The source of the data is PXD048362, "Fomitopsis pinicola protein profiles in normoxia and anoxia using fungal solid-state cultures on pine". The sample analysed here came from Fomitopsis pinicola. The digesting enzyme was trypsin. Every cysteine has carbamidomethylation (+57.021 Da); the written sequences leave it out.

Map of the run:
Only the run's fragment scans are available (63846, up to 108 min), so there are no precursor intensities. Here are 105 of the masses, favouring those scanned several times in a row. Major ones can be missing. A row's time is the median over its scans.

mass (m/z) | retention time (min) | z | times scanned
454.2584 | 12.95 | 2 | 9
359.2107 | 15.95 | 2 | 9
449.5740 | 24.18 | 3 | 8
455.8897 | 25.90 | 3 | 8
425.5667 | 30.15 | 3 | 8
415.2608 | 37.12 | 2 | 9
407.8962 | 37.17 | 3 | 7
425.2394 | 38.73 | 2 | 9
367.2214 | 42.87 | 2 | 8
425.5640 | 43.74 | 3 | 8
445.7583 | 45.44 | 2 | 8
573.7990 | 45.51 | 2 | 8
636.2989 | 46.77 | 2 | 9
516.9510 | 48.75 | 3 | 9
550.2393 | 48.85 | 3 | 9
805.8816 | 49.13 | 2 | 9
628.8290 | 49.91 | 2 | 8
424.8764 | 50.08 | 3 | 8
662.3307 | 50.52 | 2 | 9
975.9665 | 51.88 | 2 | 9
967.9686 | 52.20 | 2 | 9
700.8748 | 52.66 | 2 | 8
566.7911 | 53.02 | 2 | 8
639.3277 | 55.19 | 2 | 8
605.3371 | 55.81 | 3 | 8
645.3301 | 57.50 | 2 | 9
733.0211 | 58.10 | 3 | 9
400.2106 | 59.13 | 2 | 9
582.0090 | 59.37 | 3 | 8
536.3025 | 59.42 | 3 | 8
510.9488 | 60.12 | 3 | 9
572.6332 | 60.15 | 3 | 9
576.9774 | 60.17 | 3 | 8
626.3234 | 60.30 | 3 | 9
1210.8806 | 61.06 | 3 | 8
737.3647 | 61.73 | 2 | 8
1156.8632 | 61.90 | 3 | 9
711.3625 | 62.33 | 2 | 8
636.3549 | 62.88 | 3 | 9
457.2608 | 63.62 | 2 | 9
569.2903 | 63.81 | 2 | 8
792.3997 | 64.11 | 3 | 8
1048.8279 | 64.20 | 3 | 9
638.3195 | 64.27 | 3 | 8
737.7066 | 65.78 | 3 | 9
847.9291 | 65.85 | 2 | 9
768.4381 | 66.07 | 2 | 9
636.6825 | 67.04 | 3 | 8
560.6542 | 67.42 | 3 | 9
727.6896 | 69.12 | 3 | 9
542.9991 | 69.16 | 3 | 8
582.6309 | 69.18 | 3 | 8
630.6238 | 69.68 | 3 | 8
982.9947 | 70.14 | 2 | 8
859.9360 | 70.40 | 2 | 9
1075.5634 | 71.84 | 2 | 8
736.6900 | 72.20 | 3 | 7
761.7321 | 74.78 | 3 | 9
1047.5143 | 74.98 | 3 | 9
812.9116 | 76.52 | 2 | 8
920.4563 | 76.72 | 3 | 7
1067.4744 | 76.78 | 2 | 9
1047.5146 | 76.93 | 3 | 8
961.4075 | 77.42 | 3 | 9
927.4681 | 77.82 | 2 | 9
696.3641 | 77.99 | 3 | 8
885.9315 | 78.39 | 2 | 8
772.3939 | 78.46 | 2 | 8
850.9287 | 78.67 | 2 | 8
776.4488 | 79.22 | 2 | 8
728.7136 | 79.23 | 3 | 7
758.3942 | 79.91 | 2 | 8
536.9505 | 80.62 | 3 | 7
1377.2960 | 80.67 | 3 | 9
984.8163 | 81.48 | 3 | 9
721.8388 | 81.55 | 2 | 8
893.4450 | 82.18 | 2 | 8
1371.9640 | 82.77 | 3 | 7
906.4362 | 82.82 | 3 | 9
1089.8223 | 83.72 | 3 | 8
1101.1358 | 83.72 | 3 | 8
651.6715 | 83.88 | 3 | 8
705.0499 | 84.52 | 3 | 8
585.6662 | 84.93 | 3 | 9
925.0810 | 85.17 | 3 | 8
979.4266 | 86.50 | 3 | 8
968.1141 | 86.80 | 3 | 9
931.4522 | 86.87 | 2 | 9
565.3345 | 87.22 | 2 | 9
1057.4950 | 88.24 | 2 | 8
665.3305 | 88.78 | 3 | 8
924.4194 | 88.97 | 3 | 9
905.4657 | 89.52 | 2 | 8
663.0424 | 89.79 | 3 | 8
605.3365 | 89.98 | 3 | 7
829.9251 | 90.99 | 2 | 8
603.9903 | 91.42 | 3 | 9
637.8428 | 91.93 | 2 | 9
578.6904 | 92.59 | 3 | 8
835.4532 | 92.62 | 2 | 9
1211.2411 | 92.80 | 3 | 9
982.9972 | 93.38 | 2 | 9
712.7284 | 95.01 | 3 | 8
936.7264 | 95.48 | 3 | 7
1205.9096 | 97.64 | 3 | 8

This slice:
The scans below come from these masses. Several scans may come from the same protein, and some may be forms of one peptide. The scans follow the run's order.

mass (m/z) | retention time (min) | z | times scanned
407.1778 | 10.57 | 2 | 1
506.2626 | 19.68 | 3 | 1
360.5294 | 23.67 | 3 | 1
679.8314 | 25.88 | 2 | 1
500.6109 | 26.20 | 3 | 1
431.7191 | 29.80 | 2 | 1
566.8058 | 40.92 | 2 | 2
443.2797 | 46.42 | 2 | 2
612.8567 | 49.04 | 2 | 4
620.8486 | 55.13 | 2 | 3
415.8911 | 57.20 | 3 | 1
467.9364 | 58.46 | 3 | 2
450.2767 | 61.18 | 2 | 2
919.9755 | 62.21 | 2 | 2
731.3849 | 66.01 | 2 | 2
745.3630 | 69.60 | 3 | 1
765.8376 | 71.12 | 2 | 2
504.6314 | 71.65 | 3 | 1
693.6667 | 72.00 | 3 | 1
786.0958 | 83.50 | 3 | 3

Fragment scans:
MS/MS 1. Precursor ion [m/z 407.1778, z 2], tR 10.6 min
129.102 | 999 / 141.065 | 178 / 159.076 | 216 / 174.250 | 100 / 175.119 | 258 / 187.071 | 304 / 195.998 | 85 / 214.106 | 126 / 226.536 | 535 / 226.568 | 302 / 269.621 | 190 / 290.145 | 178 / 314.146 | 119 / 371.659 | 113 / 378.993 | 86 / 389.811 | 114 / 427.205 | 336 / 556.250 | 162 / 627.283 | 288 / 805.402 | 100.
Rank 1: ADAEHDR (secure)
From: GOLD domain-containing protein (FOMPIDRAFT_1030349, S8FH54, Fomitopsis schrenkii)
Annotated peaks:
129.102 | 999 (?) / 141.065 | 178 (?) / 159.076 | 216 (a2) / 174.250 | 100 (?) / 175.119 | 258 (y1) / 187.071 | 304 (b2) / 195.998 | 85 (?) / 214.106 | 126 (?) / 226.536 | 535 (?) / 226.568 | 302 (?) / 269.621 | 190 (y4-H2O++) / 290.145 | 178 (y2) / 314.146 | 119 (y5++) / 371.659 | 113 (y6++) / 378.993 | 86 (?) / 389.811 | 114 (?) / 427.205 | 336 (y3) / 556.250 | 162 (y4) / 627.283 | 288 (y5) / 805.402 | 100 (?).

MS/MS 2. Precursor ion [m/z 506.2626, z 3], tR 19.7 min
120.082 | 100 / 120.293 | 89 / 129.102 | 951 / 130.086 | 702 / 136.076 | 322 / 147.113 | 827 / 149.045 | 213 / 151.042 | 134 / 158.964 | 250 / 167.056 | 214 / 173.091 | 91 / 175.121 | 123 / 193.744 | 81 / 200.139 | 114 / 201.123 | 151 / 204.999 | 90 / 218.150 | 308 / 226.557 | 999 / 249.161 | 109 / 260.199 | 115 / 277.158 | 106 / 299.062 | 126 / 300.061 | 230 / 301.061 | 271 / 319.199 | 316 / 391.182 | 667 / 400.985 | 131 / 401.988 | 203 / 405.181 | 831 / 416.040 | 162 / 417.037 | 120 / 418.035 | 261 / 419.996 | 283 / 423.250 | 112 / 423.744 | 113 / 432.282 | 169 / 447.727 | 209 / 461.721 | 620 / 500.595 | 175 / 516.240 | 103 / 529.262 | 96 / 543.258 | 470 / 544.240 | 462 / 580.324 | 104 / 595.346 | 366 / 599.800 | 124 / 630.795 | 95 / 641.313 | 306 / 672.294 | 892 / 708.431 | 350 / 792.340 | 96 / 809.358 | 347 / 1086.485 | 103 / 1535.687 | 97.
Rank 1: EREEQHLYLTAK (secure)
From: ubiquitinyl hydrolase 1 (FOMPIDRAFT_1021193, S8G7M1, Fomitopsis schrenkii)
Annotated peaks:
120.082 | 100 (?) / 120.293 | 89 (?) / 129.102 | 951 (y1-H2O) / 130.086 | 702 (y1-NH3) / 136.076 | 322 (imm. Y) / 147.113 | 827 (y1) / 149.045 | 213 (?) / 151.042 | 134 (?) / 158.964 | 250 (?) / 167.056 | 214 (?) / 173.091 | 91 (internal TA) / 175.121 | 123 (?) / 193.744 | 81 (?) / 200.139 | 114 (y2-H2O) / 201.123 | 151 (y2-NH3) / 204.999 | 90 (?) / 218.150 | 308 (y2) / 226.557 | 999 (?) / 249.161 | 109 (?) / 260.199 | 115 (?) / 277.158 | 106 (?) / 299.062 | 126 (?) / 300.061 | 230 (?) / 301.061 | 271 (?) / 319.199 | 316 (y3) / 391.182 | 667 (?) / 400.985 | 131 (?) / 401.988 | 203 (?) / 405.181 | 831 (b6++) / 416.040 | 162 (?) / 417.037 | 120 (?) / 418.035 | 261 (?) / 419.996 | 283 (?) / 423.250 | 112 (y7++) / 423.744 | 113 (?) / 432.282 | 169 (y4) / 447.727 | 209 (?) / 461.721 | 620 (b7++) / 500.595 | 175 (parent-NH3+++) / 516.240 | 103 (a4) / 529.262 | 96 (?) / 543.258 | 470 (b8++) / 544.240 | 462 (b4) / 580.324 | 104 (?) / 595.346 | 366 (y5) / 599.800 | 124 (b9++) / 630.795 | 95 (?) / 641.313 | 306 (b10-H2O++) / 672.294 | 892 (b5) / 708.431 | 350 (y6) / 792.340 | 96 (b6-NH3) / 809.358 | 347 (b6) / 1086.485 | 103 (?) / 1535.687 | 97 (?).

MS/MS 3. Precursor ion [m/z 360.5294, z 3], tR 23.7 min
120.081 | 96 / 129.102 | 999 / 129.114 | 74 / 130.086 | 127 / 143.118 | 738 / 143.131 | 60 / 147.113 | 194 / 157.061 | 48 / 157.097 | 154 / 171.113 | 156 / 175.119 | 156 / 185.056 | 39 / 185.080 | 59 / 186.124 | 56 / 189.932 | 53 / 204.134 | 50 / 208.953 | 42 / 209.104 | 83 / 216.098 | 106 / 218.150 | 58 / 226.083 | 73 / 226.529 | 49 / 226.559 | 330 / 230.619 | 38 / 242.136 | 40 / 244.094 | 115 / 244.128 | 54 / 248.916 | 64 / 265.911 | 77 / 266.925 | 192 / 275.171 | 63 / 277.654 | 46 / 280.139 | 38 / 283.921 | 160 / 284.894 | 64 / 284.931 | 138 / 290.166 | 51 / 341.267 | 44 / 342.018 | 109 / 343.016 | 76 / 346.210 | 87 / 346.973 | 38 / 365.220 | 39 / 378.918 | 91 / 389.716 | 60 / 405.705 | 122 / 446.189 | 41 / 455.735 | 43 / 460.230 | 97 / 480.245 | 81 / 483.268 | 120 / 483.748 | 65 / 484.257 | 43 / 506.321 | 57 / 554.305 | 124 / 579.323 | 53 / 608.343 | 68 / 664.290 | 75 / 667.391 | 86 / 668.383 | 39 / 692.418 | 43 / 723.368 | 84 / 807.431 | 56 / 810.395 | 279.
Rank 1: IGVSDKDFAK (secure)
From: ubiquitinyl hydrolase 1 (FOMPIDRAFT_1021193, S8G7M1, Fomitopsis schrenkii)
Annotated peaks:
120.081 | 96 (imm. F) / 129.102 | 999 (y1-H2O) / 129.114 | 74 (?) / 130.086 | 127 (y1-NH3) / 143.118 | 738 (a2) / 143.131 | 60 (?) / 147.113 | 194 (y1) / 157.061 | 48 (?) / 157.097 | 154 (?) / 171.113 | 156 (b2) / 175.119 | 156 (?) / 185.056 | 39 (?) / 185.080 | 59 (?) / 186.124 | 56 (?) / 189.932 | 53 (?) / 204.134 | 50 (?) / 208.953 | 42 (?) / 209.104 | 83 (?) / 216.098 | 106 (?) / 218.150 | 58 (y2) / 226.083 | 73 (?) / 226.529 | 49 (?) / 226.559 | 330 (?) / 230.619 | 38 (?) / 242.136 | 40 (?) / 244.094 | 115 (?) / 244.128 | 54 (internal GVS) / 248.916 | 64 (?) / 265.911 | 77 (?) / 266.925 | 192 (?) / 275.171 | 63 (?) / 277.654 | 46 (?) / 280.139 | 38 (?) / 283.921 | 160 (?) / 284.894 | 64 (?) / 284.931 | 138 (?) / 290.166 | 51 (?) / 341.267 | 44 (?) / 342.018 | 109 (?) / 343.016 | 76 (?) / 346.210 | 87 (?) / 346.973 | 38 (?) / 365.220 | 39 (y3) / 378.918 | 91 (?) / 389.716 | 60 (?) / 405.705 | 122 (y7++) / 446.189 | 41 (internal SDKD) / 455.735 | 43 (?) / 460.230 | 97 (?) / 480.245 | 81 (y4) / 483.268 | 120 (?) / 483.748 | 65 (y9++) / 484.257 | 43 (?) / 506.321 | 57 (?) / 554.305 | 124 (?) / 579.323 | 53 (?) / 608.343 | 68 (y5) / 664.290 | 75 (?) / 667.391 | 86 (?) / 668.383 | 39 (?) / 692.418 | 43 (?) / 723.368 | 84 (y6) / 807.431 | 56 (?) / 810.395 | 279 (y7).

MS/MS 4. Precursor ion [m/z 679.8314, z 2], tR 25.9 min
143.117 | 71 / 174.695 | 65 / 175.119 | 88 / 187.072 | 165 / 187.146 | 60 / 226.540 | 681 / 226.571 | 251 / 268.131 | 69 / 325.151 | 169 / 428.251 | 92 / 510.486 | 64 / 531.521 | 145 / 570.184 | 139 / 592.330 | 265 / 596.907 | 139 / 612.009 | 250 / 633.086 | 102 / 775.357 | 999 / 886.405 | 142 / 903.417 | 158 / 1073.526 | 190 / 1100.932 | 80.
Rank 1: EGVGLQPGETESR (probable)
From: Zn(2)-C6 fungal-type domain-containing protein (FOMPIDRAFT_132509, S8F8P0, Fomitopsis schrenkii)
Annotated peaks:
143.117 | 71 (?) / 174.695 | 65 (?) / 175.119 | 88 (y1) / 187.072 | 165 (b2) / 187.146 | 60 (?) / 226.540 | 681 (?) / 226.571 | 251 (?) / 268.131 | 69 (b3-H2O) / 325.151 | 169 (b4-H2O) / 428.251 | 92 (?) / 510.486 | 64 (?) / 531.521 | 145 (?) / 570.184 | 139 (?) / 592.330 | 265 (?) / 596.907 | 139 (?) / 612.009 | 250 (?) / 633.086 | 102 (?) / 775.357 | 999 (y7) / 886.405 | 142 (?) / 903.417 | 158 (y8) / 1073.526 | 190 (y10) / 1100.932 | 80 (?).

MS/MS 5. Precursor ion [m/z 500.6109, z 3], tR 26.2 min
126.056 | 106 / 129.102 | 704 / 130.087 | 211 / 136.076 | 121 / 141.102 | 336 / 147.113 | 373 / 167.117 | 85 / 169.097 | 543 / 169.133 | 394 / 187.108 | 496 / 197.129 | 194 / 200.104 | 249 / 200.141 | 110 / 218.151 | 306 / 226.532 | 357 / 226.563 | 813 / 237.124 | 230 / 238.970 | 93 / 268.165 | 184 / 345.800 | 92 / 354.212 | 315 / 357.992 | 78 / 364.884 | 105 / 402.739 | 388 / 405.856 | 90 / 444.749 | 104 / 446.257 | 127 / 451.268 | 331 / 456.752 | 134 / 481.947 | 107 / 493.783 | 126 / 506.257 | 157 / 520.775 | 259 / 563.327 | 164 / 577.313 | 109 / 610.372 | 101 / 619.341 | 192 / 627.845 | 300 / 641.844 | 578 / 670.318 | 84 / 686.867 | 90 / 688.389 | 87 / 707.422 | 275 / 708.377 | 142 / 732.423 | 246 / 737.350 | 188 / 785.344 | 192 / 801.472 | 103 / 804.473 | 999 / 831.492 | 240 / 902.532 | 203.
Rank 1: RLDEERLQLEAK (secure)
From: ubiquitinyl hydrolase 1 (FOMPIDRAFT_1021193, S8G7M1, Fomitopsis schrenkii)
Annotated peaks:
126.056 | 106 (?) / 129.102 | 704 (y1-H2O) / 130.087 | 211 (y1-NH3) / 136.076 | 121 (?) / 141.102 | 336 (?) / 147.113 | 373 (y1) / 167.117 | 85 (?) / 169.097 | 543 (?) / 169.133 | 394 (?) / 187.108 | 496 (?) / 197.129 | 194 (?) / 200.104 | 249 (?) / 200.141 | 110 (y2-H2O) / 218.151 | 306 (y2) / 226.532 | 357 (?) / 226.563 | 813 (?) / 237.124 | 230 (?) / 238.970 | 93 (?) / 268.165 | 184 (?) / 345.800 | 92 (?) / 354.212 | 315 (?) / 357.992 | 78 (?) / 364.884 | 105 (?) / 402.739 | 388 (?) / 405.856 | 90 (?) / 444.749 | 104 (?) / 446.257 | 127 (?) / 451.268 | 331 (?) / 456.752 | 134 (b7++) / 481.947 | 107 (?) / 493.783 | 126 (y8++) / 506.257 | 157 (?) / 520.775 | 259 (b8++) / 563.327 | 164 (?) / 577.313 | 109 (b9++) / 610.372 | 101 (?) / 619.341 | 192 (?) / 627.845 | 300 (?) / 641.844 | 578 (b10++) / 670.318 | 84 (?) / 686.867 | 90 (?) / 688.389 | 87 (?) / 707.422 | 275 (?) / 708.377 | 142 (?) / 732.423 | 246 (?) / 737.350 | 188 (?) / 785.344 | 192 (?) / 801.472 | 103 (?) / 804.473 | 999 (?) / 831.492 | 240 (?) / 902.532 | 203 (?).

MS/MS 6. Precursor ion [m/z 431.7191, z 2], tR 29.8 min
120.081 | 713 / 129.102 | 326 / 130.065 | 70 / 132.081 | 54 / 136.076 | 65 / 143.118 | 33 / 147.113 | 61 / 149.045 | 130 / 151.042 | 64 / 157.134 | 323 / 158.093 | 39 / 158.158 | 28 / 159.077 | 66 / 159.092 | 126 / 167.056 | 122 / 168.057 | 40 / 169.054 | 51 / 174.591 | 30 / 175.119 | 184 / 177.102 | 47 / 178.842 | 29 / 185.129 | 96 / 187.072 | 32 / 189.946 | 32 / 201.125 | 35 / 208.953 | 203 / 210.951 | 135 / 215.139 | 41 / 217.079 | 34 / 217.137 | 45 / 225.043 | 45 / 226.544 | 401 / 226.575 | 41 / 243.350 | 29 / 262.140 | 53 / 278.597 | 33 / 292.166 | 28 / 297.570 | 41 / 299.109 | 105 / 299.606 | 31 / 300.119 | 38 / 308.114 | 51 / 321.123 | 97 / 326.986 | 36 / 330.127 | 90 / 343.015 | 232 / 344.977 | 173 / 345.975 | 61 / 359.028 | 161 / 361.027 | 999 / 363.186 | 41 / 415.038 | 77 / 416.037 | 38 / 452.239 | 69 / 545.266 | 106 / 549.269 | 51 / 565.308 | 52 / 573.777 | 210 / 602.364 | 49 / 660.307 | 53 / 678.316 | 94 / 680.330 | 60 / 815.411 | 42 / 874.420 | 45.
Rank 1: ALEWSEK (uncertain)
From: GOLD domain-containing protein (FOMPIDRAFT_1030349, S8FH54, Fomitopsis schrenkii), if the peptide is right
Annotated peaks:
120.081 | 713 (?) / 129.102 | 326 (y1-H2O) / 130.065 | 70 (?) / 132.081 | 54 (?) / 136.076 | 65 (?) / 143.118 | 33 (?) / 147.113 | 61 (y1) / 149.045 | 130 (?) / 151.042 | 64 (?) / 157.134 | 323 (a2) / 158.093 | 39 (?) / 158.158 | 28 (?) / 159.077 | 66 (?) / 159.092 | 126 (imm. W) / 167.056 | 122 (?) / 168.057 | 40 (?) / 169.054 | 51 (?) / 174.591 | 30 (?) / 175.119 | 184 (?) / 177.102 | 47 (?) / 178.842 | 29 (?) / 185.129 | 96 (b2) / 187.072 | 32 (?) / 189.946 | 32 (?) / 201.125 | 35 (?) / 208.953 | 203 (?) / 210.951 | 135 (?) / 215.139 | 41 (?) / 217.079 | 34 (?) / 217.137 | 45 (?) / 225.043 | 45 (?) / 226.544 | 401 (?) / 226.575 | 41 (?) / 243.350 | 29 (?) / 262.140 | 53 (?) / 278.597 | 33 (?) / 292.166 | 28 (?) / 297.570 | 41 (?) / 299.109 | 105 (?) / 299.606 | 31 (?) / 300.119 | 38 (?) / 308.114 | 51 (?) / 321.123 | 97 (?) / 326.986 | 36 (?) / 330.127 | 90 (?) / 343.015 | 232 (?) / 344.977 | 173 (?) / 345.975 | 61 (?) / 359.028 | 161 (?) / 361.027 | 999 (?) / 363.186 | 41 (y3) / 415.038 | 77 (?) / 416.037 | 38 (?) / 452.239 | 69 (?) / 545.266 | 106 (?) / 549.269 | 51 (y4) / 565.308 | 52 (?) / 573.777 | 210 (?) / 602.364 | 49 (?) / 660.307 | 53 (y5-H2O) / 678.316 | 94 (y5) / 680.330 | 60 (?) / 815.411 | 42 (?) / 874.420 | 45 (?).

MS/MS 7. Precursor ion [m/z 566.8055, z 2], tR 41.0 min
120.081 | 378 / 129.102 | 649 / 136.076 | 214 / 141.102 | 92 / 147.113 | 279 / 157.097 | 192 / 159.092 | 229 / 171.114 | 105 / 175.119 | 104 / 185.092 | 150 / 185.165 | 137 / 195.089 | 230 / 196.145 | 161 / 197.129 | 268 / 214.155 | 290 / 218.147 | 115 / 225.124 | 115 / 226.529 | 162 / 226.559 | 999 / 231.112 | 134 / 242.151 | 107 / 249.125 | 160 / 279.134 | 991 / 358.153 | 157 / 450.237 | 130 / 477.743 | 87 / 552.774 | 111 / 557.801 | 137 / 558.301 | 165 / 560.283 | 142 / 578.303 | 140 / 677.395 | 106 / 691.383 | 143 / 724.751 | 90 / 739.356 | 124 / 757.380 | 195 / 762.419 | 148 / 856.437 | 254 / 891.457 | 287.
Rank 1: QLEALQTMAK (secure)
From: Band 7 domain-containing protein (FOMPIDRAFT_1049291, S8E828, Fomitopsis schrenkii)
Annotated peaks:
120.081 | 378 (?) / 129.102 | 649 (y1-H2O) / 136.076 | 214 (?) / 141.102 | 92 (?) / 147.113 | 279 (y1) / 157.097 | 192 (?) / 159.092 | 229 (?) / 171.114 | 105 (?) / 175.119 | 104 (?) / 185.092 | 150 (?) / 185.165 | 137 (?) / 195.089 | 230 (?) / 196.145 | 161 (?) / 197.129 | 268 (?) / 214.155 | 290 (a2) / 218.147 | 115 (y2) / 225.124 | 115 (b2-NH3) / 226.529 | 162 (?) / 226.559 | 999 (?) / 231.112 | 134 (?) / 242.151 | 107 (b2) / 249.125 | 160 (?) / 279.134 | 991 (?) / 358.153 | 157 (?) / 450.237 | 130 (y4) / 477.743 | 87 (?) / 552.774 | 111 (?) / 557.801 | 137 (parent-H2O++) / 558.301 | 165 (parent-NH3++) / 560.283 | 142 (y5-H2O) / 578.303 | 140 (y5) / 677.395 | 106 (?) / 691.383 | 143 (y6) / 724.751 | 90 (?) / 739.356 | 124 (?) / 757.380 | 195 (?) / 762.419 | 148 (y7) / 856.437 | 254 (?) / 891.457 | 287 (y8).

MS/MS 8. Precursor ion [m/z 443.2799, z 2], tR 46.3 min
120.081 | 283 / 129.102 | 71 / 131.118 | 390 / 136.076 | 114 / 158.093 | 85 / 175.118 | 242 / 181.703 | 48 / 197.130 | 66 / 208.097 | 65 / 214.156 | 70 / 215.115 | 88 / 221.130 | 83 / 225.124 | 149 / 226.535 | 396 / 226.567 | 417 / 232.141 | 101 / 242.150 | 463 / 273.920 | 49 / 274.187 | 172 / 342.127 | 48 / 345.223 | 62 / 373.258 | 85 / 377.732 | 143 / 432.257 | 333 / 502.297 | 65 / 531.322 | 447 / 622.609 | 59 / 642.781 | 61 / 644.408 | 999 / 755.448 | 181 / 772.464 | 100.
Rank 1: IQIVSIGR (secure)
From: Band 7 domain-containing protein (FOMPIDRAFT_1049291, S8E828, Fomitopsis schrenkii)
Annotated peaks:
120.081 | 283 (?) / 129.102 | 71 (?) / 131.118 | 390 (?) / 136.076 | 114 (?) / 158.093 | 85 (y1-NH3) / 175.118 | 242 (y1) / 181.703 | 48 (?) / 197.130 | 66 (?) / 208.097 | 65 (?) / 214.156 | 70 (a2) / 215.115 | 88 (y2-NH3) / 221.130 | 83 (?) / 225.124 | 149 (b2-NH3) / 226.535 | 396 (?) / 226.567 | 417 (?) / 232.141 | 101 (y2) / 242.150 | 463 (b2) / 273.920 | 49 (?) / 274.187 | 172 (?) / 342.127 | 48 (?) / 345.223 | 62 (y3) / 373.258 | 85 (?) / 377.732 | 143 (y7-H2O++) / 432.257 | 333 (y4) / 502.297 | 65 (?) / 531.322 | 447 (y5) / 622.609 | 59 (?) / 642.781 | 61 (?) / 644.408 | 999 (y6) / 755.448 | 181 (y7-NH3) / 772.464 | 100 (y7).

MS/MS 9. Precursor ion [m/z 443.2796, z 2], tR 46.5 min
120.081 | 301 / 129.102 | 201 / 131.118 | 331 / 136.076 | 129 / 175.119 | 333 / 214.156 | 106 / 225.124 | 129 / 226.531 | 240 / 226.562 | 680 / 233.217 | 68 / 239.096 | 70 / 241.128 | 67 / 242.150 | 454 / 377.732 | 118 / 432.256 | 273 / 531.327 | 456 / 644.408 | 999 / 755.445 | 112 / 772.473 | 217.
The same precursor as scan 8 and at about the same time. The peaks in common include scan 8's b2, y1, y4, y5, y6 and y7.
Rank 1: IQIVSIGR (secure)
From: Band 7 domain-containing protein (FOMPIDRAFT_1049291, S8E828, Fomitopsis schrenkii)
Annotated peaks:
120.081 | 301 (?) / 129.102 | 201 (?) / 131.118 | 331 (?) / 136.076 | 129 (?) / 175.119 | 333 (y1) / 214.156 | 106 (a2) / 225.124 | 129 (b2-NH3) / 226.531 | 240 (?) / 226.562 | 680 (?) / 233.217 | 68 (?) / 239.096 | 70 (?) / 241.128 | 67 (?) / 242.150 | 454 (b2) / 377.732 | 118 (y7-H2O++) / 432.256 | 273 (y4) / 531.327 | 456 (y5) / 644.408 | 999 (y6) / 755.445 | 112 (y7-NH3) / 772.473 | 217 (y7).

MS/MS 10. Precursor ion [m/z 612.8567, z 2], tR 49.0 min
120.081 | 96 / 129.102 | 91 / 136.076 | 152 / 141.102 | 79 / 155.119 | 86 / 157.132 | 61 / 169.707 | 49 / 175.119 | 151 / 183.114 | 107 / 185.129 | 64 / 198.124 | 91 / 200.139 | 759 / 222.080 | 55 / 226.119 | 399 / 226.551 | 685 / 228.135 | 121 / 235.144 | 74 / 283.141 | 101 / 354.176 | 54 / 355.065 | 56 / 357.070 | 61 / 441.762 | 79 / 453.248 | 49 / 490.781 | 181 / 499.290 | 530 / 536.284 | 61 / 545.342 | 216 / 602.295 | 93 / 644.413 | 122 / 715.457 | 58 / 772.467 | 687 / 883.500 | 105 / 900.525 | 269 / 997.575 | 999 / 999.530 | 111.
Rank 1: NIPQGAVGLVTR (secure)
From: Band 7 domain-containing protein (FOMPIDRAFT_1049291, S8E828, Fomitopsis schrenkii)
Annotated peaks:
120.081 | 96 (?) / 129.102 | 91 (?) / 136.076 | 152 (?) / 141.102 | 79 (?) / 155.119 | 86 (?) / 157.132 | 61 (?) / 169.707 | 49 (?) / 175.119 | 151 (y1) / 183.114 | 107 (?) / 185.129 | 64 (?) / 198.124 | 91 (internal PQ-CO) / 200.139 | 759 (a2) / 222.080 | 55 (?) / 226.119 | 399 (internal PQ) / 226.551 | 685 (?) / 228.135 | 121 (b2) / 235.144 | 74 (?) / 283.141 | 101 (internal PQG) / 354.176 | 54 (internal PQGA) / 355.065 | 56 (?) / 357.070 | 61 (?) / 441.762 | 79 (y9-H2O++) / 453.248 | 49 (b4) / 490.781 | 181 (y10-NH3++) / 499.290 | 530 (y10++) / 536.284 | 61 (?) / 545.342 | 216 (y5) / 602.295 | 93 (?) / 644.413 | 122 (y6) / 715.457 | 58 (y7) / 772.467 | 687 (y8) / 883.500 | 105 (y9-NH3) / 900.525 | 269 (y9) / 997.575 | 999 (y10) / 999.530 | 111 (?).

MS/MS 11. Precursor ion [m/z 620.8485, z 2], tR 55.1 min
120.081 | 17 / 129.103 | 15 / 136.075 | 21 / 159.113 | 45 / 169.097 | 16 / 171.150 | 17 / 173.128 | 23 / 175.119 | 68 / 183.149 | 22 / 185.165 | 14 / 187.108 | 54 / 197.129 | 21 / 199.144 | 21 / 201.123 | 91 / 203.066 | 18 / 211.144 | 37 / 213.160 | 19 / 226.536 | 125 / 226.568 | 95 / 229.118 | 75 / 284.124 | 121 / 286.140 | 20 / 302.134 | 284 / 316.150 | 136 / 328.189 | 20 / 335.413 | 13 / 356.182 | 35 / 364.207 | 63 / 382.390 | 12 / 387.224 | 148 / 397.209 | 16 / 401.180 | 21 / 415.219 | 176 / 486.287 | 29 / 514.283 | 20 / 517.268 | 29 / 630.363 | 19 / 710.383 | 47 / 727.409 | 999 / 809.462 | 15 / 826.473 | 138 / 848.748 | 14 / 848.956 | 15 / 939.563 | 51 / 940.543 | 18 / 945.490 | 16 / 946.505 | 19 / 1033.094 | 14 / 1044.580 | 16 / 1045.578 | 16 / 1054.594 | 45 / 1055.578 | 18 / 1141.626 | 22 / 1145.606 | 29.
Rank 1: VSDLVPIVNER (secure)
From: ubiquitinyl hydrolase 1 (FOMPIDRAFT_1021193, S8G7M1, Fomitopsis schrenkii)
Annotated peaks:
120.081 | 17 (?) / 129.103 | 15 (?) / 136.075 | 21 (?) / 159.113 | 45 (a2) / 169.097 | 16 (b2-H2O) / 171.150 | 17 (?) / 173.128 | 23 (?) / 175.119 | 68 (y1) / 183.149 | 22 (internal PI-CO) / 185.165 | 14 (internal LV-CO) / 187.108 | 54 (b2) / 197.129 | 21 (internal VP) / 199.144 | 21 (?) / 201.123 | 91 (internal DL-CO) / 203.066 | 18 (internal SD) / 211.144 | 37 (internal PI) / 213.160 | 19 (internal LV) / 226.536 | 125 (?) / 226.568 | 95 (?) / 229.118 | 75 (internal DL) / 284.124 | 121 (b3-H2O) / 286.140 | 20 (?) / 302.134 | 284 (b3) / 316.150 | 136 (internal SDL) / 328.189 | 20 (internal DLV) / 335.413 | 13 (?) / 356.182 | 35 (?) / 364.207 | 63 (y6++) / 382.390 | 12 (?) / 387.224 | 148 (a4) / 397.209 | 16 (b4-H2O) / 401.180 | 21 (y3-NH3) / 415.219 | 176 (b4) / 486.287 | 29 (?) / 514.283 | 20 (b5) / 517.268 | 29 (y4) / 630.363 | 19 (y5) / 710.383 | 47 (y6-NH3) / 727.409 | 999 (y6) / 809.462 | 15 (y7-NH3) / 826.473 | 138 (y7) / 848.748 | 14 (?) / 848.956 | 15 (?) / 939.563 | 51 (y8) / 940.543 | 18 (?) / 945.490 | 16 (?) / 946.505 | 19 (?) / 1033.094 | 14 (?) / 1044.580 | 16 (?) / 1045.578 | 16 (?) / 1054.594 | 45 (y9) / 1055.578 | 18 (?) / 1141.626 | 22 (y10) / 1145.606 | 29 (?).

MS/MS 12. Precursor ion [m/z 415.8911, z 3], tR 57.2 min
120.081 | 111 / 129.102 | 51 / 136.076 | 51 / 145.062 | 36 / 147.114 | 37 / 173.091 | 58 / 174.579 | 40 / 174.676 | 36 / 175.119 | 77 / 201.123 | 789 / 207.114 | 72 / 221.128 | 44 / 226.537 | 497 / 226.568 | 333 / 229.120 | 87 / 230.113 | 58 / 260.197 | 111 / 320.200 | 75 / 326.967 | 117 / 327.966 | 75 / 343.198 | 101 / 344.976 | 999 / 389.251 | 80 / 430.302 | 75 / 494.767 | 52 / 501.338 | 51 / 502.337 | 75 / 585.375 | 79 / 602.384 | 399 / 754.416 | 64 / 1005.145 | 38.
Rank 1: SGLSFDHILTR (probable)
From: FHA domain-containing protein (FOMPIDRAFT_1025852, S8DRI4, Fomitopsis schrenkii)
Annotated peaks:
120.081 | 111 (imm. F) / 129.102 | 51 (?) / 136.076 | 51 (?) / 145.062 | 36 (b2) / 147.114 | 37 (?) / 173.091 | 58 (?) / 174.579 | 40 (?) / 174.676 | 36 (?) / 175.119 | 77 (y1) / 201.123 | 789 (?) / 207.114 | 72 (?) / 221.128 | 44 (?) / 226.537 | 497 (?) / 226.568 | 333 (?) / 229.120 | 87 (?) / 230.113 | 58 (?) / 260.197 | 111 (?) / 320.200 | 75 (y5++) / 326.967 | 117 (?) / 327.966 | 75 (?) / 343.198 | 101 (?) / 344.976 | 999 (?) / 389.251 | 80 (y3) / 430.302 | 75 (?) / 494.767 | 52 (y8++) / 501.338 | 51 (?) / 502.337 | 75 (y4) / 585.375 | 79 (?) / 602.384 | 399 (?) / 754.416 | 64 (y6) / 1005.145 | 38 (?).

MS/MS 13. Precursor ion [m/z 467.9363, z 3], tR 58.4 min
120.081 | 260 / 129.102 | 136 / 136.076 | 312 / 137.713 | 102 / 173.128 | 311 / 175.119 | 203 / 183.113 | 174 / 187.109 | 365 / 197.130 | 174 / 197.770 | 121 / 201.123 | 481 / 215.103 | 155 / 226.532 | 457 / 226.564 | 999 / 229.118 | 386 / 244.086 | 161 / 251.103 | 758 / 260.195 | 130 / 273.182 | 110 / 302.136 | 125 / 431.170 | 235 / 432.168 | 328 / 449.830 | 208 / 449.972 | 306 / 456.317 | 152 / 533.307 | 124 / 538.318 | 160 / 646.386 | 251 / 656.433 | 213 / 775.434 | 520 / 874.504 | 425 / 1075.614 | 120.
Rank 1: LDVSIVELETKR (secure)
From: ubiquitinyl hydrolase 1 (FOMPIDRAFT_1021193, S8G7M1, Fomitopsis schrenkii)
Annotated peaks:
120.081 | 260 (?) / 129.102 | 136 (?) / 136.076 | 312 (?) / 137.713 | 102 (?) / 173.128 | 311 (?) / 175.119 | 203 (y1) / 183.113 | 174 (?) / 187.109 | 365 (?) / 197.130 | 174 (?) / 197.770 | 121 (?) / 201.123 | 481 (a2) / 215.103 | 155 (?) / 226.532 | 457 (?) / 226.564 | 999 (?) / 229.118 | 386 (b2) / 244.086 | 161 (?) / 251.103 | 758 (?) / 260.195 | 130 (?) / 273.182 | 110 (?) / 302.136 | 125 (internal DVS) / 431.170 | 235 (?) / 432.168 | 328 (?) / 449.830 | 208 (?) / 449.972 | 306 (?) / 456.317 | 152 (?) / 533.307 | 124 (y4) / 538.318 | 160 (?) / 646.386 | 251 (y5) / 656.433 | 213 (?) / 775.434 | 520 (y6) / 874.504 | 425 (y7) / 1075.614 | 120 (?).

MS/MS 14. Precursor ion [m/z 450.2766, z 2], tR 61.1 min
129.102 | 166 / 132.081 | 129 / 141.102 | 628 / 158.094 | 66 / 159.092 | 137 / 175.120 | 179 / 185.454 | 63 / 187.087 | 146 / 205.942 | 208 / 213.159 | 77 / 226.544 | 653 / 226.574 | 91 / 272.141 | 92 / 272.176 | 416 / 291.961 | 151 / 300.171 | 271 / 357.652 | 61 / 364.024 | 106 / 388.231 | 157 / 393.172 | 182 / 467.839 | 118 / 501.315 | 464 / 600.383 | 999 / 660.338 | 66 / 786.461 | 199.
Rank 1: LWVLVNR (secure)
From: ubiquitinyl hydrolase 1 (FOMPIDRAFT_1021193, S8G7M1, Fomitopsis schrenkii)
Annotated peaks:
129.102 | 166 (?) / 132.081 | 129 (?) / 141.102 | 628 (?) / 158.094 | 66 (y1-NH3) / 159.092 | 137 (imm. W) / 175.120 | 179 (y1) / 185.454 | 63 (?) / 187.087 | 146 (?) / 205.942 | 208 (?) / 213.159 | 77 (internal VL) / 226.544 | 653 (?) / 226.574 | 91 (?) / 272.141 | 92 (?) / 272.176 | 416 (a2) / 291.961 | 151 (?) / 300.171 | 271 (b2) / 357.652 | 61 (?) / 364.024 | 106 (?) / 388.231 | 157 (y3) / 393.172 | 182 (?) / 467.839 | 118 (?) / 501.315 | 464 (y4) / 600.383 | 999 (y5) / 660.338 | 66 (?) / 786.461 | 199 (y6).

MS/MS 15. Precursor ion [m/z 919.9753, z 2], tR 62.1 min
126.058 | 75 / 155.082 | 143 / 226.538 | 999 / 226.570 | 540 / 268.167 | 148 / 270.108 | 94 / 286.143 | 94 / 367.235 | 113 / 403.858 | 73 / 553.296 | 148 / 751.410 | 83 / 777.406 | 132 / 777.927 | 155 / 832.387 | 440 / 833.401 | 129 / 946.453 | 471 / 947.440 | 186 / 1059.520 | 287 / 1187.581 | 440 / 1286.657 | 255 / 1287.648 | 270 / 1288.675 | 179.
Rank 1: AVDPGLVQINPCTEAVR (probable)
From: Band 7 domain-containing protein (FOMPIDRAFT_1049291, S8E828, Fomitopsis schrenkii)
Annotated peaks:
126.058 | 75 (?) / 155.082 | 143 (internal PG) / 226.538 | 999 (?) / 226.570 | 540 (?) / 268.167 | 148 (internal PGL) / 270.108 | 94 (internal DPG) / 286.143 | 94 (b3) / 367.235 | 113 (internal PGLV) / 403.858 | 73 (?) / 553.296 | 148 (b6) / 751.410 | 83 (?) / 777.406 | 132 (y14++) / 777.927 | 155 (?) / 832.387 | 440 (y7) / 833.401 | 129 (?) / 946.453 | 471 (y8) / 947.440 | 186 (?) / 1059.520 | 287 (y9) / 1187.581 | 440 (y10) / 1286.657 | 255 (y11) / 1287.648 | 270 (?) / 1288.675 | 179 (?).

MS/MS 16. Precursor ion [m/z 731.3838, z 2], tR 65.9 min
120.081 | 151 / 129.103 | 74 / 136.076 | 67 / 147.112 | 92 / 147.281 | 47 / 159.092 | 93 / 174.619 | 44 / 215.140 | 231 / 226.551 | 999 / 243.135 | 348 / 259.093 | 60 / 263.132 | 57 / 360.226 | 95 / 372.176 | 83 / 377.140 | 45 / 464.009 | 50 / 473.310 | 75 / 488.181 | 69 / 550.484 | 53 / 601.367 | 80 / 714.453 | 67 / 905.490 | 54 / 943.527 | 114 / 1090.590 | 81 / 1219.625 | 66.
Rank 1: IEEFNDLQLNVK (secure)
From: ubiquitinyl hydrolase 1 (FOMPIDRAFT_1021193, S8G7M1, Fomitopsis schrenkii)
Annotated peaks:
120.081 | 151 (imm. F) / 129.103 | 74 (y1-H2O) / 136.076 | 67 (?) / 147.112 | 92 (y1) / 147.281 | 47 (?) / 159.092 | 93 (?) / 174.619 | 44 (?) / 215.140 | 231 (a2) / 226.551 | 999 (?) / 243.135 | 348 (b2) / 259.093 | 60 (internal EE) / 263.132 | 57 (?) / 360.226 | 95 (y3) / 372.176 | 83 (b3) / 377.140 | 45 (?) / 464.009 | 50 (?) / 473.310 | 75 (y4) / 488.181 | 69 (?) / 550.484 | 53 (?) / 601.367 | 80 (y5) / 714.453 | 67 (y6) / 905.490 | 54 (?) / 943.527 | 114 (y8) / 1090.590 | 81 (y9) / 1219.625 | 66 (y10).

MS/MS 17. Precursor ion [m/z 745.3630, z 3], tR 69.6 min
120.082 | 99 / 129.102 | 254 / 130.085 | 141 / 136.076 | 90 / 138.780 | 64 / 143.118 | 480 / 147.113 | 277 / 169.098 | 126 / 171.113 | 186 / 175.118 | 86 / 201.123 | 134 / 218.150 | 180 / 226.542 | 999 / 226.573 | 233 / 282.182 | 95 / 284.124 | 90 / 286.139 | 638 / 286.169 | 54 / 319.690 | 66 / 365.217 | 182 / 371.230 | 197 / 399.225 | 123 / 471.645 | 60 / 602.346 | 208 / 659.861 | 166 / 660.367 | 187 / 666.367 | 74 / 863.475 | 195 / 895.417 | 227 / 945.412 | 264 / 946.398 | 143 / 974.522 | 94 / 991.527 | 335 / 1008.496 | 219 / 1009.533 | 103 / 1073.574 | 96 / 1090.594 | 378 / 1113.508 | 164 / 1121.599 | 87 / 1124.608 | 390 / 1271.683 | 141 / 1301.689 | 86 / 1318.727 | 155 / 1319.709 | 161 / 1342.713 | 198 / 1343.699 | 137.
Rank 1: LRDCDVGEPAIIDDEFITR (probable)
From: Zn(2)-C6 fungal-type domain-containing protein (FOMPIDRAFT_132509, S8F8P0, Fomitopsis schrenkii)
Annotated peaks:
120.082 | 99 (imm. F) / 129.102 | 254 (?) / 130.085 | 141 (?) / 136.076 | 90 (?) / 138.780 | 64 (?) / 143.118 | 480 (?) / 147.113 | 277 (?) / 169.098 | 126 (?) / 171.113 | 186 (?) / 175.118 | 86 (y1) / 201.123 | 134 (?) / 218.150 | 180 (?) / 226.542 | 999 (?) / 226.573 | 233 (?) / 282.182 | 95 (?) / 284.124 | 90 (?) / 286.139 | 638 (?) / 286.169 | 54 (?) / 319.690 | 66 (?) / 365.217 | 182 (?) / 371.230 | 197 (?) / 399.225 | 123 (?) / 471.645 | 60 (?) / 602.346 | 208 (?) / 659.861 | 166 (?) / 660.367 | 187 (?) / 666.367 | 74 (?) / 863.475 | 195 (?) / 895.417 | 227 (y7) / 945.412 | 264 (b8) / 946.398 | 143 (?) / 974.522 | 94 (?) / 991.527 | 335 (?) / 1008.496 | 219 (y8) / 1009.533 | 103 (?) / 1073.574 | 96 (?) / 1090.594 | 378 (?) / 1113.508 | 164 (b10) / 1121.599 | 87 (y9) / 1124.608 | 390 (?) / 1271.683 | 141 (y11-H2O) / 1301.689 | 86 (?) / 1318.727 | 155 (?) / 1319.709 | 161 (?) / 1342.713 | 198 (?) / 1343.699 | 137 (?).

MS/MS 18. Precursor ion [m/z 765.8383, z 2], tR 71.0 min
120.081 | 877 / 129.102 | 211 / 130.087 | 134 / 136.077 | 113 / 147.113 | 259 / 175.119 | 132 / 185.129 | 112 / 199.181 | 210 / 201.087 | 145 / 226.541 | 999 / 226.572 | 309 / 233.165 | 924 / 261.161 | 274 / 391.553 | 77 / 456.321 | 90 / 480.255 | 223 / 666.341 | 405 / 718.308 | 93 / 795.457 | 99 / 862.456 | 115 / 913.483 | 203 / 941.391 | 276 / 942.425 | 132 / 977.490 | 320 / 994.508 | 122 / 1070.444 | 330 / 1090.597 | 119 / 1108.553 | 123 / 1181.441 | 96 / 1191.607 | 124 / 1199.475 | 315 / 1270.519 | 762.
Rank 1: FIAEECDWGFTR (secure)
From: ubiquitinyl hydrolase 1 (FOMPIDRAFT_1021193, S8G7M1, Fomitopsis schrenkii)
Annotated peaks:
120.081 | 877 (imm. F) / 129.102 | 211 (?) / 130.087 | 134 (?) / 136.077 | 113 (?) / 147.113 | 259 (?) / 175.119 | 132 (y1) / 185.129 | 112 (internal IA) / 199.181 | 210 (?) / 201.087 | 145 (internal AE) / 226.541 | 999 (?) / 226.572 | 309 (?) / 233.165 | 924 (a2) / 261.161 | 274 (b2) / 391.553 | 77 (?) / 456.321 | 90 (?) / 480.255 | 223 (y4) / 666.341 | 405 (y5) / 718.308 | 93 (?) / 795.457 | 99 (?) / 862.456 | 115 (?) / 913.483 | 203 (?) / 941.391 | 276 (y7) / 942.425 | 132 (?) / 977.490 | 320 (?) / 994.508 | 122 (?) / 1070.444 | 330 (y8) / 1090.597 | 119 (?) / 1108.553 | 123 (?) / 1181.441 | 96 (?) / 1191.607 | 124 (?) / 1199.475 | 315 (y9) / 1270.519 | 762 (y10).

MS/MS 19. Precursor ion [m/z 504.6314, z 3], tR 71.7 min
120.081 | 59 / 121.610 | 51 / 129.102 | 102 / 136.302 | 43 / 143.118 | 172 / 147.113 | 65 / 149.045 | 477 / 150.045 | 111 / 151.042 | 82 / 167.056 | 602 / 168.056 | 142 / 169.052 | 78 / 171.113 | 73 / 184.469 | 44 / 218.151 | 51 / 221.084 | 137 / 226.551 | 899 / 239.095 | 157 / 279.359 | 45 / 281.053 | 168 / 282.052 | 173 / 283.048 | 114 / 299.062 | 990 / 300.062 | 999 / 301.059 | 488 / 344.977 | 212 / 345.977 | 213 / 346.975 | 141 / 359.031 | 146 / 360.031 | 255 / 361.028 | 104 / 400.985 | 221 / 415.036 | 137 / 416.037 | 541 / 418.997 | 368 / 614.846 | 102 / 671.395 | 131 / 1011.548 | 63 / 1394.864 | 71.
Rank 1: AVLGVLDRVEEIAK (probable)
From: Serine/threonine-protein phosphatase 2A activator (FOMPIDRAFT_1154149, S8EUG0, Fomitopsis schrenkii)
Annotated peaks:
120.081 | 59 (?) / 121.610 | 51 (?) / 129.102 | 102 (y1-H2O) / 136.302 | 43 (?) / 143.118 | 172 (a2) / 147.113 | 65 (y1) / 149.045 | 477 (?) / 150.045 | 111 (?) / 151.042 | 82 (?) / 167.056 | 602 (?) / 168.056 | 142 (?) / 169.052 | 78 (?) / 171.113 | 73 (b2) / 184.469 | 44 (?) / 218.151 | 51 (y2) / 221.084 | 137 (?) / 226.551 | 899 (?) / 239.095 | 157 (?) / 279.359 | 45 (?) / 281.053 | 168 (?) / 282.052 | 173 (?) / 283.048 | 114 (?) / 299.062 | 990 (?) / 300.062 | 999 (?) / 301.059 | 488 (?) / 344.977 | 212 (?) / 345.977 | 213 (?) / 346.975 | 141 (?) / 359.031 | 146 (?) / 360.031 | 255 (?) / 361.028 | 104 (?) / 400.985 | 221 (?) / 415.036 | 137 (?) / 416.037 | 541 (?) / 418.997 | 368 (?) / 614.846 | 102 (y11++) / 671.395 | 131 (y12++) / 1011.548 | 63 (?) / 1394.864 | 71 (?).

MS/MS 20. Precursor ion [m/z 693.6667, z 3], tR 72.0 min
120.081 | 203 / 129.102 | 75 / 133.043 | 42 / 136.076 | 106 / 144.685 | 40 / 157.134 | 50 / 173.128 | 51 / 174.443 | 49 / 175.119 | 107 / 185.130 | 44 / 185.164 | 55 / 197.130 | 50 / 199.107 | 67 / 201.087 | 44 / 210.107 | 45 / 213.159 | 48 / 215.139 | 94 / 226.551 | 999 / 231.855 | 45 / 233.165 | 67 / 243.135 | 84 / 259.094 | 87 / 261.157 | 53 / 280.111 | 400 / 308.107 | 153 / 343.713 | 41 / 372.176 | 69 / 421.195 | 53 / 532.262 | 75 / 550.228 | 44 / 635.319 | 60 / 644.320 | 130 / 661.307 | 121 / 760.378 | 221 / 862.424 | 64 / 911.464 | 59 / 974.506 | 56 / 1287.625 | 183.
Rank 1: CFIEELPTDTIVEGHYR (secure)
From: GOLD domain-containing protein (FOMPIDRAFT_1030349, S8FH54, Fomitopsis schrenkii)
Annotated peaks:
120.081 | 203 (imm. F) / 129.102 | 75 (?) / 133.043 | 42 (a1) / 136.076 | 106 (imm. Y) / 144.685 | 40 (?) / 157.134 | 50 (?) / 173.128 | 51 (?) / 174.443 | 49 (?) / 175.119 | 107 (y1) / 185.130 | 44 (?) / 185.164 | 55 (internal IV-CO) / 197.130 | 50 (internal TI-H2O) / 199.107 | 67 (internal PT) / 201.087 | 44 (?) / 210.107 | 45 (?) / 213.159 | 48 (internal IV) / 215.139 | 94 (internal TI) / 226.551 | 999 (?) / 231.855 | 45 (?) / 233.165 | 67 (?) / 243.135 | 84 (internal IE) / 259.094 | 87 (internal EE) / 261.157 | 53 (?) / 280.111 | 400 (a2) / 308.107 | 153 (b2) / 343.713 | 41 (?) / 372.176 | 69 (y6-NH3++) / 421.195 | 53 (b3) / 532.262 | 75 (y4) / 550.228 | 44 (b4) / 635.319 | 60 (y11-H2O++) / 644.320 | 130 (y11++) / 661.307 | 121 (y5) / 760.378 | 221 (y6) / 862.424 | 64 (?) / 911.464 | 59 (?) / 974.506 | 56 (y8) / 1287.625 | 183 (y11).

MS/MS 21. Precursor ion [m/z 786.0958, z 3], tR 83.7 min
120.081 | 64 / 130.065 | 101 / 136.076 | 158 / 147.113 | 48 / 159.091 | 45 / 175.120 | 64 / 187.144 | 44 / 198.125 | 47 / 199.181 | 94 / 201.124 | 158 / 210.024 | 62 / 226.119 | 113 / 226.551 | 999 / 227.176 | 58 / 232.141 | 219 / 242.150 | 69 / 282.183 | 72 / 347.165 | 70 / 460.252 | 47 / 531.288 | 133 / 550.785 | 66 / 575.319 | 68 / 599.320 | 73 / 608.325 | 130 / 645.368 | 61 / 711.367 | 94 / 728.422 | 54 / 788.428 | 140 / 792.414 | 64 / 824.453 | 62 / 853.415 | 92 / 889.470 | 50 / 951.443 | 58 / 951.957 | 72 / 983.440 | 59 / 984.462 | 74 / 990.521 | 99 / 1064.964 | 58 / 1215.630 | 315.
Rank 1: none found

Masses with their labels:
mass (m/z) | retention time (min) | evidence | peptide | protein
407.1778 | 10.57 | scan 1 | ADAEHDR | GOLD domain-containing protein (S8FH54)
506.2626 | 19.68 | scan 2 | EREEQHLYLTAK | ubiquitinyl hydrolase 1 (S8G7M1)
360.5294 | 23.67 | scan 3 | IGVSDKDFAK | ubiquitinyl hydrolase 1 (S8G7M1)
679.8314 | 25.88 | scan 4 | EGVGLQPGETESR | Zn(2)-C6 fungal-type domain-containing protein (S8F8P0)
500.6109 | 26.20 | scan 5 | RLDEERLQLEAK | ubiquitinyl hydrolase 1 (S8G7M1)
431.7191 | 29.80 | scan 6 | ALEWSEK (only a guess) | GOLD domain-containing protein (S8FH54), if the peptide is right
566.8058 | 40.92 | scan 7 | QLEALQTMAK | Band 7 domain-containing protein (S8E828)
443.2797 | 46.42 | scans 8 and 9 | IQIVSIGR | Band 7 domain-containing protein (S8E828)
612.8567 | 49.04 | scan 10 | NIPQGAVGLVTR | Band 7 domain-containing protein (S8E828)
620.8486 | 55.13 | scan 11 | VSDLVPIVNER | ubiquitinyl hydrolase 1 (S8G7M1)
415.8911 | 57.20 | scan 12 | SGLSFDHILTR | FHA domain-containing protein (S8DRI4)
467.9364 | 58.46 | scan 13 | LDVSIVELETKR | ubiquitinyl hydrolase 1 (S8G7M1)
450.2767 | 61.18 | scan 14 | LWVLVNR | ubiquitinyl hydrolase 1 (S8G7M1)
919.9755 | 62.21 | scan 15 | AVDPGLVQINPCTEAVR | Band 7 domain-containing protein (S8E828)
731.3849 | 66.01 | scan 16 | IEEFNDLQLNVK | ubiquitinyl hydrolase 1 (S8G7M1)
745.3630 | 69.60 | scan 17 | LRDCDVGEPAIIDDEFITR | Zn(2)-C6 fungal-type domain-containing protein (S8F8P0)
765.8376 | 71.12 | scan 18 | FIAEECDWGFTR | ubiquitinyl hydrolase 1 (S8G7M1)
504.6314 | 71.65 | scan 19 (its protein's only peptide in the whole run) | AVLGVLDRVEEIAK | Serine/threonine-protein phosphatase 2A activator (S8EUG0) (rests on one peptide)
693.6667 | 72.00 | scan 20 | CFIEELPTDTIVEGHYR | GOLD domain-containing protein (S8FH54)
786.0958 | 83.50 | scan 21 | unknown | -

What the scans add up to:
- Scans 1 and 20: 2 peptides of GOLD domain-containing protein (FOMPIDRAFT_1030349, S8FH54, Fomitopsis schrenkii). These scans cover residues 30-46 and 132-138 of its 215 residues. Scan 6 may belong here too.
- Scans 2, 3, 5, 11, 13, 14, 16 and 18: 8 peptides of ubiquitinyl hydrolase 1 (FOMPIDRAFT_1021193, S8G7M1, Fomitopsis schrenkii). These scans cover residues 134-145, 331-342, 542-553, 556-567, 626-632, 715-725, 892-903 and 1038-1047 of its 1105 residues.
- Scans 4 and 17: 2 peptides of Zn(2)-C6 fungal-type domain-containing protein (FOMPIDRAFT_132509, S8F8P0, Fomitopsis schrenkii). These scans cover residues 470-501 of its 891 residues.
- Scans 7, 8, 9, 10 and 15: 4 peptides of Band 7 domain-containing protein (FOMPIDRAFT_1049291, S8E828, Fomitopsis schrenkii). These scans cover residues 99-110, 117-133, 139-146 and 292-301 of its 358 residues.